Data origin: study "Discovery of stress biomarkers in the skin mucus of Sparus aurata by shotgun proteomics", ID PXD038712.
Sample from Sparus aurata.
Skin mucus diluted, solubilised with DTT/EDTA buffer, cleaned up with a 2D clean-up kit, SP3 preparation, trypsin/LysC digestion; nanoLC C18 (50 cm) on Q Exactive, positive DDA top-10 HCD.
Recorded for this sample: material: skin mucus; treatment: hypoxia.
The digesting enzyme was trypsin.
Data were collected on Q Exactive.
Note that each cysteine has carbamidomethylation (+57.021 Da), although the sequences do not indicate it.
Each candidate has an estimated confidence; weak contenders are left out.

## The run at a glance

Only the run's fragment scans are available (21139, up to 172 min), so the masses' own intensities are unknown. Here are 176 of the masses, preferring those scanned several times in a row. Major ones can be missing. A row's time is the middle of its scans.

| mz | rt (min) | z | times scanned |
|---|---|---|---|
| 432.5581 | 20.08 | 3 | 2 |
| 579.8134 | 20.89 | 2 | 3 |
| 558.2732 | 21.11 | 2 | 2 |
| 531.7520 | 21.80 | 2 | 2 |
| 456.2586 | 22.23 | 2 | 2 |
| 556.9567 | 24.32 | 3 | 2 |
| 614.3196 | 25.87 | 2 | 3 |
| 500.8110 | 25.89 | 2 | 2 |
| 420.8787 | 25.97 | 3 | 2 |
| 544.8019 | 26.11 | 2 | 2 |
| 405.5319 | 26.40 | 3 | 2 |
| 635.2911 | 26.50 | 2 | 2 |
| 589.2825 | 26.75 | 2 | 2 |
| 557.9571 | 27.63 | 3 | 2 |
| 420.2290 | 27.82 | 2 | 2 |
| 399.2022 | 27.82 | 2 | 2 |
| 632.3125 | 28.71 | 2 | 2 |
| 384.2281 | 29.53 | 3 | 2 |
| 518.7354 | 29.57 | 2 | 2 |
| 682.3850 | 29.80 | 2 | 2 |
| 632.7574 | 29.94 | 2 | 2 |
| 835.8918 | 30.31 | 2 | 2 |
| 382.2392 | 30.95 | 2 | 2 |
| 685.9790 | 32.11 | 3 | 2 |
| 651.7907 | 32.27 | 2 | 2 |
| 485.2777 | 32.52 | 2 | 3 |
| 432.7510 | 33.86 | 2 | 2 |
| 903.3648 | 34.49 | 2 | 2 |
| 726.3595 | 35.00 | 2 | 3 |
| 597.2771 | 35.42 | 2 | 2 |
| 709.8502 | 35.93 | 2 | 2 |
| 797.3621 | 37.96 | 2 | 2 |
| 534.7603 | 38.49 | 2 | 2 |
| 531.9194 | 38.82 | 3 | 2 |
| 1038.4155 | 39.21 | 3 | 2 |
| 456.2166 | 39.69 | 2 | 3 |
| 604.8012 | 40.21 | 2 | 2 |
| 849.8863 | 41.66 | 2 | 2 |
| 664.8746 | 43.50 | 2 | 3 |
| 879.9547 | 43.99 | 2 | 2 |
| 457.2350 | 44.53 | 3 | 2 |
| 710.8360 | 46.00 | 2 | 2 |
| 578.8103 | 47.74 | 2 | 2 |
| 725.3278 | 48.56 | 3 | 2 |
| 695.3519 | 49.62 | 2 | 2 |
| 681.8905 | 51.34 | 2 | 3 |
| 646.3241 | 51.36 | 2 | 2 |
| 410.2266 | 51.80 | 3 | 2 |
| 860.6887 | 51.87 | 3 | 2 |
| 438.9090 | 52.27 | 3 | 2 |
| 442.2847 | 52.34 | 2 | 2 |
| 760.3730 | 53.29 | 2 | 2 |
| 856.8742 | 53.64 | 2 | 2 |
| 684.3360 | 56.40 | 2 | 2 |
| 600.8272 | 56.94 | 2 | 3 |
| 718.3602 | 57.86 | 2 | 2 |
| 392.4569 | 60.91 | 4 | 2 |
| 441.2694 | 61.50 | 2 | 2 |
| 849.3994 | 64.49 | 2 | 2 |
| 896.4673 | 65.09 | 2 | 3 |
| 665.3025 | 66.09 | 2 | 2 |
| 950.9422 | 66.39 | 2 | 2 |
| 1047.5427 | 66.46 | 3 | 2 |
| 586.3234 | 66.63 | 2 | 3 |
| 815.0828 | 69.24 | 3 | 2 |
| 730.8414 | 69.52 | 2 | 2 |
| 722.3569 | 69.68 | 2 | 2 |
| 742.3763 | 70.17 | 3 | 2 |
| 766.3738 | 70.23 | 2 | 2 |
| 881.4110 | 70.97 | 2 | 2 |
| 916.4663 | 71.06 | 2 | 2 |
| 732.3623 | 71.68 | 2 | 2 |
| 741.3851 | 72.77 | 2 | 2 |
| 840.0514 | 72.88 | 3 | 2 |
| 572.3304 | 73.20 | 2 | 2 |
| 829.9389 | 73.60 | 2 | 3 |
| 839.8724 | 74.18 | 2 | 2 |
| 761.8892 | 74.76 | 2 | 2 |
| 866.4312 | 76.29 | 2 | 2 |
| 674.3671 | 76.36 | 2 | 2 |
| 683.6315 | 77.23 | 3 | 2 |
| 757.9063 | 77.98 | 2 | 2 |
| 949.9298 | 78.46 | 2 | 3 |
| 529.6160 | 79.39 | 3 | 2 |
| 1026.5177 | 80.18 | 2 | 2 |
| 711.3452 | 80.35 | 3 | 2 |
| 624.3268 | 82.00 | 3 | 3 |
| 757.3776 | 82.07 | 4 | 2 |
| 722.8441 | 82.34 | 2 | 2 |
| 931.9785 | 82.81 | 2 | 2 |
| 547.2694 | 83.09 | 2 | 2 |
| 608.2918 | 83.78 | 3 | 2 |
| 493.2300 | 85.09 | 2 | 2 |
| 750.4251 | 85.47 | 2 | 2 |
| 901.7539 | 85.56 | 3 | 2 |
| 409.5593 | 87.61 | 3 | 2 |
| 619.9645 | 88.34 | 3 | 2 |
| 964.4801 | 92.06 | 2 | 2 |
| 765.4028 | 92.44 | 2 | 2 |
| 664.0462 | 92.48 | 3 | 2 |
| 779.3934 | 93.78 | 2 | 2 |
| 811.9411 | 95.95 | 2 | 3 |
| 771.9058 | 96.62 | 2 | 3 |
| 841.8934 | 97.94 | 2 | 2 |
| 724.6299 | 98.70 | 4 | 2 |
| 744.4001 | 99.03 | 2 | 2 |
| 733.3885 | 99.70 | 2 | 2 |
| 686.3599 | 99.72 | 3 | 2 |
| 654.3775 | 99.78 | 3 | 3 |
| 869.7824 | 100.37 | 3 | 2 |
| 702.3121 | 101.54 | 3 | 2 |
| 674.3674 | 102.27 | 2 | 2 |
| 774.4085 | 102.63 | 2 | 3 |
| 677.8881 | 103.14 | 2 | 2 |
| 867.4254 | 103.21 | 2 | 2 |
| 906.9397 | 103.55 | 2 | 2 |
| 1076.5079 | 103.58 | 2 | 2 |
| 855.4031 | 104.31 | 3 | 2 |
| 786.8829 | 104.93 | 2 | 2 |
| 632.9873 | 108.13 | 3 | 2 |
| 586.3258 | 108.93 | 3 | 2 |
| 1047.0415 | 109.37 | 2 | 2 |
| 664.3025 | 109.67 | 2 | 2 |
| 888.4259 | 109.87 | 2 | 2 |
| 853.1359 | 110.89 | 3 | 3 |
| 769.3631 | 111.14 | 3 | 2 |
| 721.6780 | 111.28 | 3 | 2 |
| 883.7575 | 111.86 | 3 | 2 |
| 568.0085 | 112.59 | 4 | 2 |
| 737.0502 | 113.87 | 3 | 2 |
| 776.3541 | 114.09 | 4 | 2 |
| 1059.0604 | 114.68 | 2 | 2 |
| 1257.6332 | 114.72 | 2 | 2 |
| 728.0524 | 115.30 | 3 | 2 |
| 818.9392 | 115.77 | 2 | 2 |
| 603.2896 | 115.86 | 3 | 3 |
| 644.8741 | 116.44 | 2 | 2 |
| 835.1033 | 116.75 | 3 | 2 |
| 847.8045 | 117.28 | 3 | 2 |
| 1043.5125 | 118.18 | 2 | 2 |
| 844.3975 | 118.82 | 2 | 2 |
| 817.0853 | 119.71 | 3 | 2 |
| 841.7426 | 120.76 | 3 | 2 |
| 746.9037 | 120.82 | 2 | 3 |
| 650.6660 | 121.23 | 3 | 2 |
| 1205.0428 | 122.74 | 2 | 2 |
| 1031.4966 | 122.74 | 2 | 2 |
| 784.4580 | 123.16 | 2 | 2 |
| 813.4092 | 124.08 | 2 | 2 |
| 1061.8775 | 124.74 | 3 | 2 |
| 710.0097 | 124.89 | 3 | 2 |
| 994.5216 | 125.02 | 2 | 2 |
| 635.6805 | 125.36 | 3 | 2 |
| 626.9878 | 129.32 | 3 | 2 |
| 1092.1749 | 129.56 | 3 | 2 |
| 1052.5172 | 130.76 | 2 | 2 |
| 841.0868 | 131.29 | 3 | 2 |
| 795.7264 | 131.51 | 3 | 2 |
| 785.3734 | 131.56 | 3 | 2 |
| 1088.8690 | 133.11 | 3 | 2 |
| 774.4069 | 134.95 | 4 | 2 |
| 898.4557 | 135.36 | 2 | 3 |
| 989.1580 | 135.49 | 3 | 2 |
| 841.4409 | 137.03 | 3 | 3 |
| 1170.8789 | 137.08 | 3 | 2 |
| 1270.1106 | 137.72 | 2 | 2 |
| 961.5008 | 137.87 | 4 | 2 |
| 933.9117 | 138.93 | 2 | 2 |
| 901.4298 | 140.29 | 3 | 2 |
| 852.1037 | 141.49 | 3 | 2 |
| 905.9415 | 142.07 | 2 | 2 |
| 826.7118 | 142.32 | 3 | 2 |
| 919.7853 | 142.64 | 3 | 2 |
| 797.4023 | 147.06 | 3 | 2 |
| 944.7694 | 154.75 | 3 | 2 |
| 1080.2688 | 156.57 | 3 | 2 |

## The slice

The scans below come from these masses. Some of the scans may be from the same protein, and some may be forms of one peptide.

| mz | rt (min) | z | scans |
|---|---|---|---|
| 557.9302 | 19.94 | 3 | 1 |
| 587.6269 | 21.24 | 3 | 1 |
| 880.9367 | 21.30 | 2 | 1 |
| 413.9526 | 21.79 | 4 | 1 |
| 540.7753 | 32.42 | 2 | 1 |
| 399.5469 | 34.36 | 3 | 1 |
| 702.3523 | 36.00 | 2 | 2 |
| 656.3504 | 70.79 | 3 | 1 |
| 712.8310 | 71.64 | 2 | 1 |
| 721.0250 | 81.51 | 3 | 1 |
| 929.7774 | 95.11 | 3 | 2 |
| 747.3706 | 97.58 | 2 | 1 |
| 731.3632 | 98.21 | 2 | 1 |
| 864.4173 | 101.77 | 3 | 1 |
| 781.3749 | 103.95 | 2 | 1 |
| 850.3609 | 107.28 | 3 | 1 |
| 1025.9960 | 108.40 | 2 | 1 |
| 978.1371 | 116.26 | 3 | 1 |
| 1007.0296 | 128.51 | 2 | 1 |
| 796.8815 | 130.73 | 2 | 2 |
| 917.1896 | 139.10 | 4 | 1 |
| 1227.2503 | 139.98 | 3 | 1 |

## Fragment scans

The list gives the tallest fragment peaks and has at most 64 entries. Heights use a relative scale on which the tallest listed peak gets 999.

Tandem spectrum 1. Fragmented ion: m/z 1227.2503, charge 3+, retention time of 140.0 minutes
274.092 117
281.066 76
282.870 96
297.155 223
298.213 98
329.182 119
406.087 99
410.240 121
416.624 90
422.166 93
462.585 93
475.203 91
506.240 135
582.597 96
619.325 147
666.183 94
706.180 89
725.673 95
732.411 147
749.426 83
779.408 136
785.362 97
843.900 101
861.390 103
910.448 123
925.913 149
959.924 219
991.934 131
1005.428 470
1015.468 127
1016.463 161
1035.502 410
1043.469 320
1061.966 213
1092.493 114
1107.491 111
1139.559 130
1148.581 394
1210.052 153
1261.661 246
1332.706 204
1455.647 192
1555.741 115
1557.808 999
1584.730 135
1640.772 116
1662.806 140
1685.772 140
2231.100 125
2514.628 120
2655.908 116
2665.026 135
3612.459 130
Explained peaks:
y(4)	506.240
y(5) +L	619.325
y(6) +I	732.411
y(9) +GMD	1035.502
y(10) +L	1148.581
y(11) +I	1261.661
y(12) +A	1332.706
y(14) +PQ	1557.808
y(14)^2+	779.408
b(3) +AII	298.213
b(9)	1043.469
b(13)	1455.647
b(17)^2+	1005.428
b(18)^2+ +I	1061.966
b(21)^2+ +PQA	1210.052
y(3)-NH3	329.182
a(9)	1015.468
internal-PQA	297.155
internal-IPQA	410.240
a(9) isotope	1016.463
Peptide: AIIDCGFEHPSEVQHECIPQAILGMDILCQAK - good
Source protein: RNA helicase (DDX39A, A0A671YEA2)

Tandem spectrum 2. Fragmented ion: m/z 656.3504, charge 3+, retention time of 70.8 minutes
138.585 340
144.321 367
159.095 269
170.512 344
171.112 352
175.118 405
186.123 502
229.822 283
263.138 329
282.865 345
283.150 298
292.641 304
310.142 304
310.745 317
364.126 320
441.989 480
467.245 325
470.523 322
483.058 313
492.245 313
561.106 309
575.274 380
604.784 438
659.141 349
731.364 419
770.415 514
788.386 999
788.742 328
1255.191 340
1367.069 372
Explained peaks:
y(1) +R	175.118
y(5)	575.274
y(7) +GV	731.364
y(8) +G	788.386
b(2) +YV	263.138
b(7)	770.415
Peptide: YVIHTVGPIAQGGVGDVER - good
Source protein: Mono-ADP ribosylhydrolase 1 (MACROD1, A0A671X1P6)

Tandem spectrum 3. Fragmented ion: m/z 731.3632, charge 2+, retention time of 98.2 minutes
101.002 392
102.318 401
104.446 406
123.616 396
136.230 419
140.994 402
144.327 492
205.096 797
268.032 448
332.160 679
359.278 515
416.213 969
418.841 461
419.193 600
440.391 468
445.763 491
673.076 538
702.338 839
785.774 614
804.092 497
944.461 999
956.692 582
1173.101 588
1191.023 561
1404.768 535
Explained peaks:
y(4)	416.213
y(7) +GTQ	702.338
y(9) +IE	944.461
b(4)	419.193
Peptide: DVFGVIEGTQPDGK - good
Source protein: E3 ubiquitin-protein ligase (A0A671Y6X3)

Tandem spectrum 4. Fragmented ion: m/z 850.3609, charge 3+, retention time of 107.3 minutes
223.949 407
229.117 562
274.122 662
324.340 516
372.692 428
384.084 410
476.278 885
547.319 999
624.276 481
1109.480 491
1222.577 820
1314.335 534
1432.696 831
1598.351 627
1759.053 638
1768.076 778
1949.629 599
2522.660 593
Explained peaks:
y(4)	476.278
y(5) +A	547.319
b(2) +IC	274.122
Peptide: ICPQGYTCCTSGMEDELATLSR - tentative
Source protein: Glypican-1 (GPC1, A0A671XN67), if the peptide is right

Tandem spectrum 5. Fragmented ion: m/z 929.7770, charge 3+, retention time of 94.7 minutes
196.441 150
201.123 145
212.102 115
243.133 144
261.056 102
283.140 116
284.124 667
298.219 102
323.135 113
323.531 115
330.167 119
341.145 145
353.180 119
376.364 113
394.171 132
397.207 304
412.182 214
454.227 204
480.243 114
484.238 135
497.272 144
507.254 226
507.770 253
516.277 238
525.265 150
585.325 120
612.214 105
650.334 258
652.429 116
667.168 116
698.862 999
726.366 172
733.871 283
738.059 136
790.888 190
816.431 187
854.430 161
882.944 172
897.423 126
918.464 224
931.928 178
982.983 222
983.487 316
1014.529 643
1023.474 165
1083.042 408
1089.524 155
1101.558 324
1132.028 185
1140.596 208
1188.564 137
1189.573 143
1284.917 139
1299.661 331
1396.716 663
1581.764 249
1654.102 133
Explained peaks: none
Peptide: no reliable match

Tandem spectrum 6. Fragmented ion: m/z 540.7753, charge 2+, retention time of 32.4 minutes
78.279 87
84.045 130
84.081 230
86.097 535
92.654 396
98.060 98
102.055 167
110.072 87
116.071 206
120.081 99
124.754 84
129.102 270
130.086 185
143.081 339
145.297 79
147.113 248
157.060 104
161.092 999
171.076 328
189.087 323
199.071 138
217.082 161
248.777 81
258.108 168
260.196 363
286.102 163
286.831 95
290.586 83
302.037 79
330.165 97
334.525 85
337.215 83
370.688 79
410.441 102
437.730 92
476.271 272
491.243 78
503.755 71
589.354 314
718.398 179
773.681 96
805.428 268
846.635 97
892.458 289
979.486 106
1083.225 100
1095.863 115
Explained peaks:
y(1) +K	147.113
y(2) +L	260.196
y(4) +SE	476.271
y(5) +L	589.354
y(6) +E	718.398
y(7) +S	805.428
y(8) +S	892.458
y(9) +S	979.486
b(2) +TS	189.087
y(1)-H2O	129.102
y(1)-NH3	130.086
y(8)-H2O^2+	437.730
b(2)-H2O	171.076
b(3)-H2O	258.108
a(2)	161.092
internal-SE-H2O	199.071
internal-SE	217.082
internal-SEL	330.165
immonium E-H2O	84.045
immonium K-NH3	84.081
immonium L/I	86.097
immonium E	102.055
Peptide: TSSSELSELK - firm
Source protein: Keratin 99 (LOC115581206, A0A671TU92) (or a close relative)

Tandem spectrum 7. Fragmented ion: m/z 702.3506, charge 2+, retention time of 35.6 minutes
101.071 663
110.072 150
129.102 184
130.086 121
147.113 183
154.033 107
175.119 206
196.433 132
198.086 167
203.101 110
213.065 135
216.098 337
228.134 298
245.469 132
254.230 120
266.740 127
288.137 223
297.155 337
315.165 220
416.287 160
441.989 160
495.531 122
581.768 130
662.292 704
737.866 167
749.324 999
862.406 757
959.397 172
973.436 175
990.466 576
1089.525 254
Explained peaks:
y(1) +R	175.119
y(5)	662.292
y(6) +S	749.324
y(7) +L	862.406
y(8) +Q	990.466
y(9) +V	1089.525
b(3) +VSQ	315.165
y(8)-NH3	973.436
b(3)-H2O	297.155
internal-SQ-H2O	198.086
internal-SQ	216.098
internal-QV	228.134
immonium Q	101.071
Peptide: VSQVQLSPECTR - firm
Source protein: Glypican-1 (GPC1, A0A671XN67)

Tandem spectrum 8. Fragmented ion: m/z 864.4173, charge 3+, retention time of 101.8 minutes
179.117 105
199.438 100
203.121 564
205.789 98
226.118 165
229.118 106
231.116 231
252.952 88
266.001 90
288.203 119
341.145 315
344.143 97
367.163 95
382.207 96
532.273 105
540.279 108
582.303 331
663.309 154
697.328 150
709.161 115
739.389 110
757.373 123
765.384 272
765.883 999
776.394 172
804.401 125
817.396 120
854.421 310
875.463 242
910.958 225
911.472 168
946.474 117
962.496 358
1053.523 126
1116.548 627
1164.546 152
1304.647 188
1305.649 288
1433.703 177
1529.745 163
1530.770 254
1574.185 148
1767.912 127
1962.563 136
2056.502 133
Explained peaks:
y(4)	582.303
y(5) +D	697.328
y(14)^2+	854.421
y(15)^2+ +I	910.958
y(16)^2+ +A	946.474
y(19)^2+ +PEN	1116.548
b(2) +MV	231.116
a(2)	203.121
internal-PEN	341.145
Peptide: MVEPENAITTTPLRPEDDYFPR - good
Source protein: Protein scribble homolog (SCRIB, A0A671XTK5)

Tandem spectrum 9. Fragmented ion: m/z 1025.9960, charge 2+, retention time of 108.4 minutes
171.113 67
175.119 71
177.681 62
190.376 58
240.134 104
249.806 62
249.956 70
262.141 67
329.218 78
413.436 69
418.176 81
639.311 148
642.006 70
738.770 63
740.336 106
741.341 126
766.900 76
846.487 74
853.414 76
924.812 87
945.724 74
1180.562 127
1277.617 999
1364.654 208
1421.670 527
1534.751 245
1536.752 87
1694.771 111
Explained peaks:
y(1) +R	175.119
y(5)	740.336
y(6) +I	853.414
y(9) +PET	1180.562
y(10) +P	1277.617
y(10)^2+	639.311
y(11) +S	1364.654
y(12) +G	1421.670
y(13) +L	1534.751
y(14) +C	1694.771
b(2) +VA	171.113
b(3)-H2O	240.134
internal-ASVC	418.176
Peptide: VASVCLGSPPETISWEYR - firm
Source protein: Bleomycin hydrolase (BLMH, A0A671WMG5)

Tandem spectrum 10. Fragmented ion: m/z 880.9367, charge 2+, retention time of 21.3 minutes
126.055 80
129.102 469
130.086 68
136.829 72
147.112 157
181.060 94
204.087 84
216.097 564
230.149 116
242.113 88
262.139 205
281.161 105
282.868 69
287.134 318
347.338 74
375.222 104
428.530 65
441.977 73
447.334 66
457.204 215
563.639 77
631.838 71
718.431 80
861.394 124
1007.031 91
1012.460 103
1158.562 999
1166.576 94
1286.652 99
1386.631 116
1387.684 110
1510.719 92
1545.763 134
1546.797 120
Explained peaks:
y(1) +K	147.112
y(2) +D	262.139
y(3) +L	375.222
y(7)	861.394
y(10) +PTV	1158.562
y(11) +K	1286.652
y(12) +T	1387.684
y(14) +AS	1545.763
b(2) +SQ	216.097
b(3) +A	287.134
b(13)	1386.631
y(1)-H2O	129.102
y(1)-NH3	130.086
b(5)-H2O	457.204
internal-TK	230.149
Peptide: SQASTKPTVNEQDLDK - firm
Source protein: vesicle-fusing ATPase (VPS4B, A0A671YY05)

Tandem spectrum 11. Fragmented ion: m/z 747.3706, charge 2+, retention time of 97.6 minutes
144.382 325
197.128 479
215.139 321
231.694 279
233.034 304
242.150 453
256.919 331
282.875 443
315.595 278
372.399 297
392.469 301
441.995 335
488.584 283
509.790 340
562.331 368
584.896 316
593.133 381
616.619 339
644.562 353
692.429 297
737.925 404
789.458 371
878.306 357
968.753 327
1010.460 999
Explained peaks: none
Peptide: unknown

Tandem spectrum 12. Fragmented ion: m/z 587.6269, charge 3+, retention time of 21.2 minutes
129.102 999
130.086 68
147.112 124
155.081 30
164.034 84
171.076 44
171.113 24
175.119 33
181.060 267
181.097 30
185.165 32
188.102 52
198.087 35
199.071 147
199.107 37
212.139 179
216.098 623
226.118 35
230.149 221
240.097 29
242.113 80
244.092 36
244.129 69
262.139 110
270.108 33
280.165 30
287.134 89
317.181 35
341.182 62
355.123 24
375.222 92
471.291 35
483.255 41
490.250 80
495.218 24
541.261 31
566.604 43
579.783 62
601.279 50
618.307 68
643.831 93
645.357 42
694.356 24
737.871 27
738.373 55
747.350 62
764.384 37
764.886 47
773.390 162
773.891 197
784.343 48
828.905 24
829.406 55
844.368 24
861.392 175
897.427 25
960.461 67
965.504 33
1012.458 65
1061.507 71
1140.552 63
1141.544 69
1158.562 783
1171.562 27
The same neutral mass as scan 10, in a different charge state and at about the same time. Shared peaks include that scan's b(2), b(3), y(1), y(2), y(3), y(7) and y(10).
Explained peaks:
y(1) +K	147.112
y(2) +D	262.139
y(3) +L	375.222
y(4) +D	490.250
y(5) +Q	618.307
y(6) +E	747.350
y(7) +N	861.392
y(8) +V	960.461
y(9) +T	1061.507
y(10) +P	1158.562
y(10)^2+	579.783
y(11)^2+ +K	643.831
y(12)^2+ +T	694.356
y(13)^2+ +S	737.871
y(14)^2+ +A	773.390
b(2) +SQ	216.098
b(3) +A	287.134
y(1)-H2O	129.102
y(1)-NH3	130.086
y(2)-H2O	244.129
y(5)-NH3	601.279
y(7)-NH3	844.368
y(10)-H2O	1140.552
y(10)-NH3	1141.544
y(14)-H2O^2+	764.384
y(15)-NH3^2+	828.905
b(2)-H2O	198.087
b(2)-NH3	199.071
b(3)-NH3	270.108
a(2)	188.102
internal-PT-CO	171.113
internal-PT-H2O	181.097
internal-PT	199.107
internal-TK-H2O	212.139
internal-TK	230.149
internal-NE	244.092
internal-STK	317.181
internal-PTVNE	541.261
y(14)-H2O^2+ isotope	764.886
y(14)^2+ isotope	773.891
Peptide: SQASTKPTVNEQDLDK - firm
Source protein: vesicle-fusing ATPase (VPS4B, A0A671YY05)

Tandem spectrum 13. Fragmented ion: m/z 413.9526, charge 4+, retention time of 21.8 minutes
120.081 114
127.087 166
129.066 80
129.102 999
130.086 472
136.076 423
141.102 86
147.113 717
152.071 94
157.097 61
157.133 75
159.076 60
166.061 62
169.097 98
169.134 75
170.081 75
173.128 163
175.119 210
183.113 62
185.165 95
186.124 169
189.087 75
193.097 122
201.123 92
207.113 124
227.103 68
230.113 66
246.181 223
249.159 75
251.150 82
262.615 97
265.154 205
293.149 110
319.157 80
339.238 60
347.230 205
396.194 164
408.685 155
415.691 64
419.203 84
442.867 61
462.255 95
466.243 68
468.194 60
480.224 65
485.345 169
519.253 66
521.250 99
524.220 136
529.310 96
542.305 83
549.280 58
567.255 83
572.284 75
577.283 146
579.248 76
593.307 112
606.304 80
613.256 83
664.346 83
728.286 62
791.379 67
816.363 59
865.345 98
Explained peaks:
y(1) +K	147.113
y(2) +V	246.181
y(3) +T	347.230
y(4) +D	462.255
y(5) +D	577.283
y(11)^3+	442.867
y(1)-H2O	129.102
y(1)-NH3	130.086
a(2)	186.124
internal-HDRD	524.220
Peptide: NVIHDRDPEDDTVK - good
Source protein: Annexin (LOC115592787, A0A671XRZ8)

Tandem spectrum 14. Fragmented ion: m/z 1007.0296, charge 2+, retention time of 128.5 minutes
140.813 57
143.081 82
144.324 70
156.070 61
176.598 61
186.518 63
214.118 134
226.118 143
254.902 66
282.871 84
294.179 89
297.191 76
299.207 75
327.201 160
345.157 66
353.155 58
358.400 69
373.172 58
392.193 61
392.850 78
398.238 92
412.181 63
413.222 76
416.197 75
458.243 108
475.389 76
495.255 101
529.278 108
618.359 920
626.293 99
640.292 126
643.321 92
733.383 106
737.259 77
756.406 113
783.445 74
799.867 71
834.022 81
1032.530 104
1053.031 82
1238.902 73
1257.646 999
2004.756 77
Explained peaks:
y(2) +FK	294.179
y(6)	618.359
y(7) +D	733.383
y(10) +ADI	1032.530
y(12) +PQ	1257.646
b(2) +AA	143.081
b(3) +A	214.118
b(4) +L	327.201
b(5) +M	458.243
b(6) +A	529.278
b(7) +N	643.321
b(8) +I	756.406
b(7)-NH3	626.293
a(4)	299.207
internal-PQ	226.118
internal-PQAD	412.181
internal-PQADID	640.292
Peptide: AAALMANIPQADIDPAGVFK - firm
Source protein: 14 kDa phosphohistidine phosphatase (PHPT1, A0A671YVG0)

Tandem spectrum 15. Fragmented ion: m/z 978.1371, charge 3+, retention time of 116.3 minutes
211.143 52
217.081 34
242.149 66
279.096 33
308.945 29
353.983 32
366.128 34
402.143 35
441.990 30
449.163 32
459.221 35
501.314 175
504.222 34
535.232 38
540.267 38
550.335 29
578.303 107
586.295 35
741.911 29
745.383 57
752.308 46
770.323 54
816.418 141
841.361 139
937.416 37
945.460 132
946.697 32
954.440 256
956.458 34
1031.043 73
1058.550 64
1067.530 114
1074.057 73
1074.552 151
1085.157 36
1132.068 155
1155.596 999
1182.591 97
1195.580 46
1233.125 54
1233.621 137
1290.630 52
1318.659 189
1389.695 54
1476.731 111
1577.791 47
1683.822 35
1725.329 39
Explained peaks:
y(4)	501.314
y(6) +ED	745.383
y(7) +A	816.418
y(8) +E	945.460
y(9) +L	1058.550
y(10) +P	1155.596
y(10)^2+	578.303
y(11) +Y	1318.659
y(12) +A	1389.695
y(13) +S	1476.731
y(14) +T	1577.791
b(6)	770.323
b(7) +A	841.361
b(8) +I	954.440
b(9) +L	1067.530
b(10) +Q	1195.580
b(6)-H2O	752.308
b(8)-NH3	937.416
internal-PL	211.143
internal-LQ	242.149
internal-NQNF	504.222
internal-PLEAE	540.267
Peptide: EHNQNFAILQCTSAYPLEAEDVNLR - firm
Source protein: N-acetylneuraminate-9-phosphate synthase (NANS, A0A671UX62)

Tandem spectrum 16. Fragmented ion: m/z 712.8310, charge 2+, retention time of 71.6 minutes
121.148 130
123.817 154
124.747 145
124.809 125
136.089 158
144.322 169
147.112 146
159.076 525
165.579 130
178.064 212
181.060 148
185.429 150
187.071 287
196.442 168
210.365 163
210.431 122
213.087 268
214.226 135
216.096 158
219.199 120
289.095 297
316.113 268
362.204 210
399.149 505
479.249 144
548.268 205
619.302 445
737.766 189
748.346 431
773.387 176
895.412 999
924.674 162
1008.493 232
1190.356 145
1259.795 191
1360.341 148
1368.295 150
Explained peaks:
y(1) +K	147.112
y(3) +NT	362.204
y(5) +GE	548.268
y(6) +A	619.302
y(7) +E	748.346
y(8) +F	895.412
y(9) +L	1008.493
b(2) +DA	187.071
b(3) +E	316.113
b(4)-H2O	399.149
a(2)	159.076
internal-NT	216.096
Peptide: DAETLFEAGENTK - firm
Source protein: Annexin (LOC115592787, A0A671XRZ8)

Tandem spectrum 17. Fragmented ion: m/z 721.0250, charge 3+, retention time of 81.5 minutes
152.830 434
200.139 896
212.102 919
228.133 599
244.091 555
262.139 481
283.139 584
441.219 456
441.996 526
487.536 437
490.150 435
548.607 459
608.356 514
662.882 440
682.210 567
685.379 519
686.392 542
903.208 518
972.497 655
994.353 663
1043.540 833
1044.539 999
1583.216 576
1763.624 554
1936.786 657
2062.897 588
Explained peaks: none
Peptide: unassigned

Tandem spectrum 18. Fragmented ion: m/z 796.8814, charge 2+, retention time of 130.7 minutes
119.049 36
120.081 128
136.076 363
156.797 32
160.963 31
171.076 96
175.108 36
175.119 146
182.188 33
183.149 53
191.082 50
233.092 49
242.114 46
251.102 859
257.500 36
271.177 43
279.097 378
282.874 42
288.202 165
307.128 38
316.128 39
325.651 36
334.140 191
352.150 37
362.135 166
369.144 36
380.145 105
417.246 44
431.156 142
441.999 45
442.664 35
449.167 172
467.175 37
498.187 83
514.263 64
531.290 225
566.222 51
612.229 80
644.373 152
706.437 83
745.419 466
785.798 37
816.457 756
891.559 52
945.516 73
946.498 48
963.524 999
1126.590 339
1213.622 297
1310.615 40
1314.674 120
Explained peaks:
y(1) +R	175.119
y(2) +L	288.202
y(3) +E	417.246
y(4) +N	531.290
y(5) +I	644.373
y(6) +T	745.419
y(7) +A	816.457
y(8) +F	963.524
y(9) +Y	1126.590
y(10) +S	1213.622
y(11) +T	1314.674
b(2) +DY	279.097
b(3) +T	380.145
b(4) +S	467.175
y(2)-NH3	271.177
y(4)-NH3	514.263
y(8)-H2O	945.516
y(8)-NH3	946.498
b(3)-H2O	362.135
b(4)-H2O	449.167
b(5)-H2O	612.229
a(2)	251.102
a(3)	352.150
immonium F	120.081
immonium Y	136.076
Peptide: DYTSYFATINELR - firm
Source protein: Keratin 99 (LOC115581206, A0A671TU92) (or a close relative)

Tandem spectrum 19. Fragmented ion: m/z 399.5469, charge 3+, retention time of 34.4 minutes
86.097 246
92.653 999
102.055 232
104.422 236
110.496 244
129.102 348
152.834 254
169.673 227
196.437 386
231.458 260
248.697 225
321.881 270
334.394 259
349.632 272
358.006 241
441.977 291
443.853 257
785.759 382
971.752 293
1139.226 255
Explained peaks: none
Peptide: unassigned

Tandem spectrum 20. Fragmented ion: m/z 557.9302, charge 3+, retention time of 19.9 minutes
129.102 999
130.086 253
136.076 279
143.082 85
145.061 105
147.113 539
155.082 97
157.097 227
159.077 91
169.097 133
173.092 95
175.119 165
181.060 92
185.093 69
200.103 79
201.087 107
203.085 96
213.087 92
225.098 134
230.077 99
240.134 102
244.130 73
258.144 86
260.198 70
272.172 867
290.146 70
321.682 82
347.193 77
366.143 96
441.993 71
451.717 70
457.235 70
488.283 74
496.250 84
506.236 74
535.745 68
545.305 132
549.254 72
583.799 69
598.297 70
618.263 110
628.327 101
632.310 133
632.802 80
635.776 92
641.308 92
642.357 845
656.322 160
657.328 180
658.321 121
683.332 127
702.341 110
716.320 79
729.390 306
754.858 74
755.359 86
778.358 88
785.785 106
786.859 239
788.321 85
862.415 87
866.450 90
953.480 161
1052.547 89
Explained peaks:
y(1) +K	147.113
y(2) +I	260.198
y(5) +GGN	488.283
y(6) +G	545.305
y(7) +P	642.357
y(7)^2+	321.682
y(8) +S	729.390
y(9) +H	866.450
y(10) +S	953.480
y(11) +V	1052.547
y(12)^2+ +N	583.799
y(13)^2+ +D	641.308
y(16)^2+ +GSM[Oxidation]	786.859
b(2) +VG	157.097
b(3) +S	244.130
y(1)-NH3	130.086
y(13)-H2O^2+	632.310
y(13)-NH3^2+	632.802
y(16)-CH4SO^2+	754.858
b(8)-H2O	788.321
a(2)	129.102
internal-GS	145.061
internal-PG	155.082
internal-SP	185.093
internal-SH	225.098
internal-DN	230.077
internal-PGGGNI	496.250
y(16)-CH4SO^2+ isotope	755.359
Peptide: VGSM[Oxidation]DNVSHSPGGGNIK - firm
Source protein: Microtubule-associated protein (A0A671YIS6)

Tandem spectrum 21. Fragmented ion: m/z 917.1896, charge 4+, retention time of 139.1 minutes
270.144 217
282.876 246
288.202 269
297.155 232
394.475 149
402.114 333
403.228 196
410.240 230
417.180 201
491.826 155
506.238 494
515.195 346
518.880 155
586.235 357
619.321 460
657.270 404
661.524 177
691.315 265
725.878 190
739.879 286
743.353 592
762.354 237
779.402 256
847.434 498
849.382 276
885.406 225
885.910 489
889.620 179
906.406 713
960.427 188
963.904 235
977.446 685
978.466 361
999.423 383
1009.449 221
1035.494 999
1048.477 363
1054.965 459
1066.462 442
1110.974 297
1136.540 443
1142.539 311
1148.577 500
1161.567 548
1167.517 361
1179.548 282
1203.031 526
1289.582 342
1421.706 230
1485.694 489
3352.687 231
Explained peaks:
y(4)	506.238
y(5) +L	619.321
y(7) +DI	847.434
y(8) +M	978.466
y(9) +G	1035.494
y(10) +L	1148.577
y(14)^2+	779.402
b(18)^2+	1054.965
b(20)^2+ +PQ	1167.517
b(21)^2+ +A	1203.031
internal-PQA	297.155
internal-IPQA	410.240
internal-LGMD	417.180
Peptide: AIVDCGFEHPSEVQHECIPQAILGMDILCQAK - good
Source protein: a variant or close relative of RNA helicase (DDX39A, A0A671YEA2)

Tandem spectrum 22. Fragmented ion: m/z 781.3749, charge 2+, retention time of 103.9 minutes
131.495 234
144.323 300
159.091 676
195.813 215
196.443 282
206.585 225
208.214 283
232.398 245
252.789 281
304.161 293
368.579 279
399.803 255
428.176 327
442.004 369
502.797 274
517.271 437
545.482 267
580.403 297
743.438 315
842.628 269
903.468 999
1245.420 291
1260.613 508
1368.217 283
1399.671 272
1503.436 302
Explained peaks:
y(2) +ER	304.161
y(4) +NV	517.271
y(6) +LL	743.438
y(7) +C	903.468
y(10) +GNW	1260.613
immonium W	159.091
Peptide: SDVGNWCLLNVER - good
Source protein: Acylamino-acid-releasing enzyme (apeh, A0A671UZN5)

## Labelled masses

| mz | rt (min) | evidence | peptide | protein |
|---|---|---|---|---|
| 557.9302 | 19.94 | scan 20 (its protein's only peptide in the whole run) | VGSM[Oxidation]DNVSHSPGGGNIK | Microtubule-associated protein (A0A671YIS6) (rests on one peptide) |
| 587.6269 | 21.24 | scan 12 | SQASTKPTVNEQDLDK | VPS4B |
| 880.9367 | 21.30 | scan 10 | SQASTKPTVNEQDLDK | VPS4B |
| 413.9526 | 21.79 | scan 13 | NVIHDRDPEDDTVK | Annexin (A0A671XRZ8) |
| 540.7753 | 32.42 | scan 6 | TSSSELSELK | Keratin 99 (A0A671TU92) (or a close relative) |
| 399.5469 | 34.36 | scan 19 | unknown | - |
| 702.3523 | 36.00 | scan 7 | VSQVQLSPECTR | GPC1 |
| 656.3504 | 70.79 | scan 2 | YVIHTVGPIAQGGVGDVER | MACROD1 |
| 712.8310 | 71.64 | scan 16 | DAETLFEAGENTK | Annexin (A0A671XRZ8) |
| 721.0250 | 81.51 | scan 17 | unknown | - |
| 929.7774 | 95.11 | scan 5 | unknown | - |
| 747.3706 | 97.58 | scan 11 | unknown | - |
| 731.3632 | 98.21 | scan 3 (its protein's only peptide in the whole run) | DVFGVIEGTQPDGK | E3 ubiquitin-protein ligase (A0A671Y6X3) (rests on one peptide) |
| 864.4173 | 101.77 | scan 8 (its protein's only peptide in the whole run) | MVEPENAITTTPLRPEDDYFPR | SCRIB (rests on one peptide) |
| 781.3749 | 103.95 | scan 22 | SDVGNWCLLNVER | apeh |
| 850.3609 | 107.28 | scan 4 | ICPQGYTCCTSGMEDELATLSR (uncertain) | GPC1, if the peptide is right |
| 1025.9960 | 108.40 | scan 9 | VASVCLGSPPETISWEYR | BLMH |
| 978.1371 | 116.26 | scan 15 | EHNQNFAILQCTSAYPLEAEDVNLR | NANS |
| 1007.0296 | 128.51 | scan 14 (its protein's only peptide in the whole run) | AAALMANIPQADIDPAGVFK | PHPT1 (rests on one peptide) |
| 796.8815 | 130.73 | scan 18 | DYTSYFATINELR | Keratin 99 (A0A671TU92) (or a close relative) |
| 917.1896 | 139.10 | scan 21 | AIVDCGFEHPSEVQHECIPQAILGMDILCQAK | a variant or close relative of DDX39A |
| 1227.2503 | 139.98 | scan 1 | AIIDCGFEHPSEVQHECIPQAILGMDILCQAK | DDX39A |

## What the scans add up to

- Scans 1 and 21: 2 peptides of RNA helicase (DDX39A, A0A671YEA2) or of its close relatives.
- Scans 6 and 18: 2 peptides of Keratin 99 (LOC115581206, A0A671TU92). These scans cover residues 213-225 and 378-387 of its 524 residues.
- Scans 13 and 16: 2 peptides of Annexin (LOC115592787, A0A671XRZ8). These scans cover residues 10-23 and 202-214 of its 346 residues.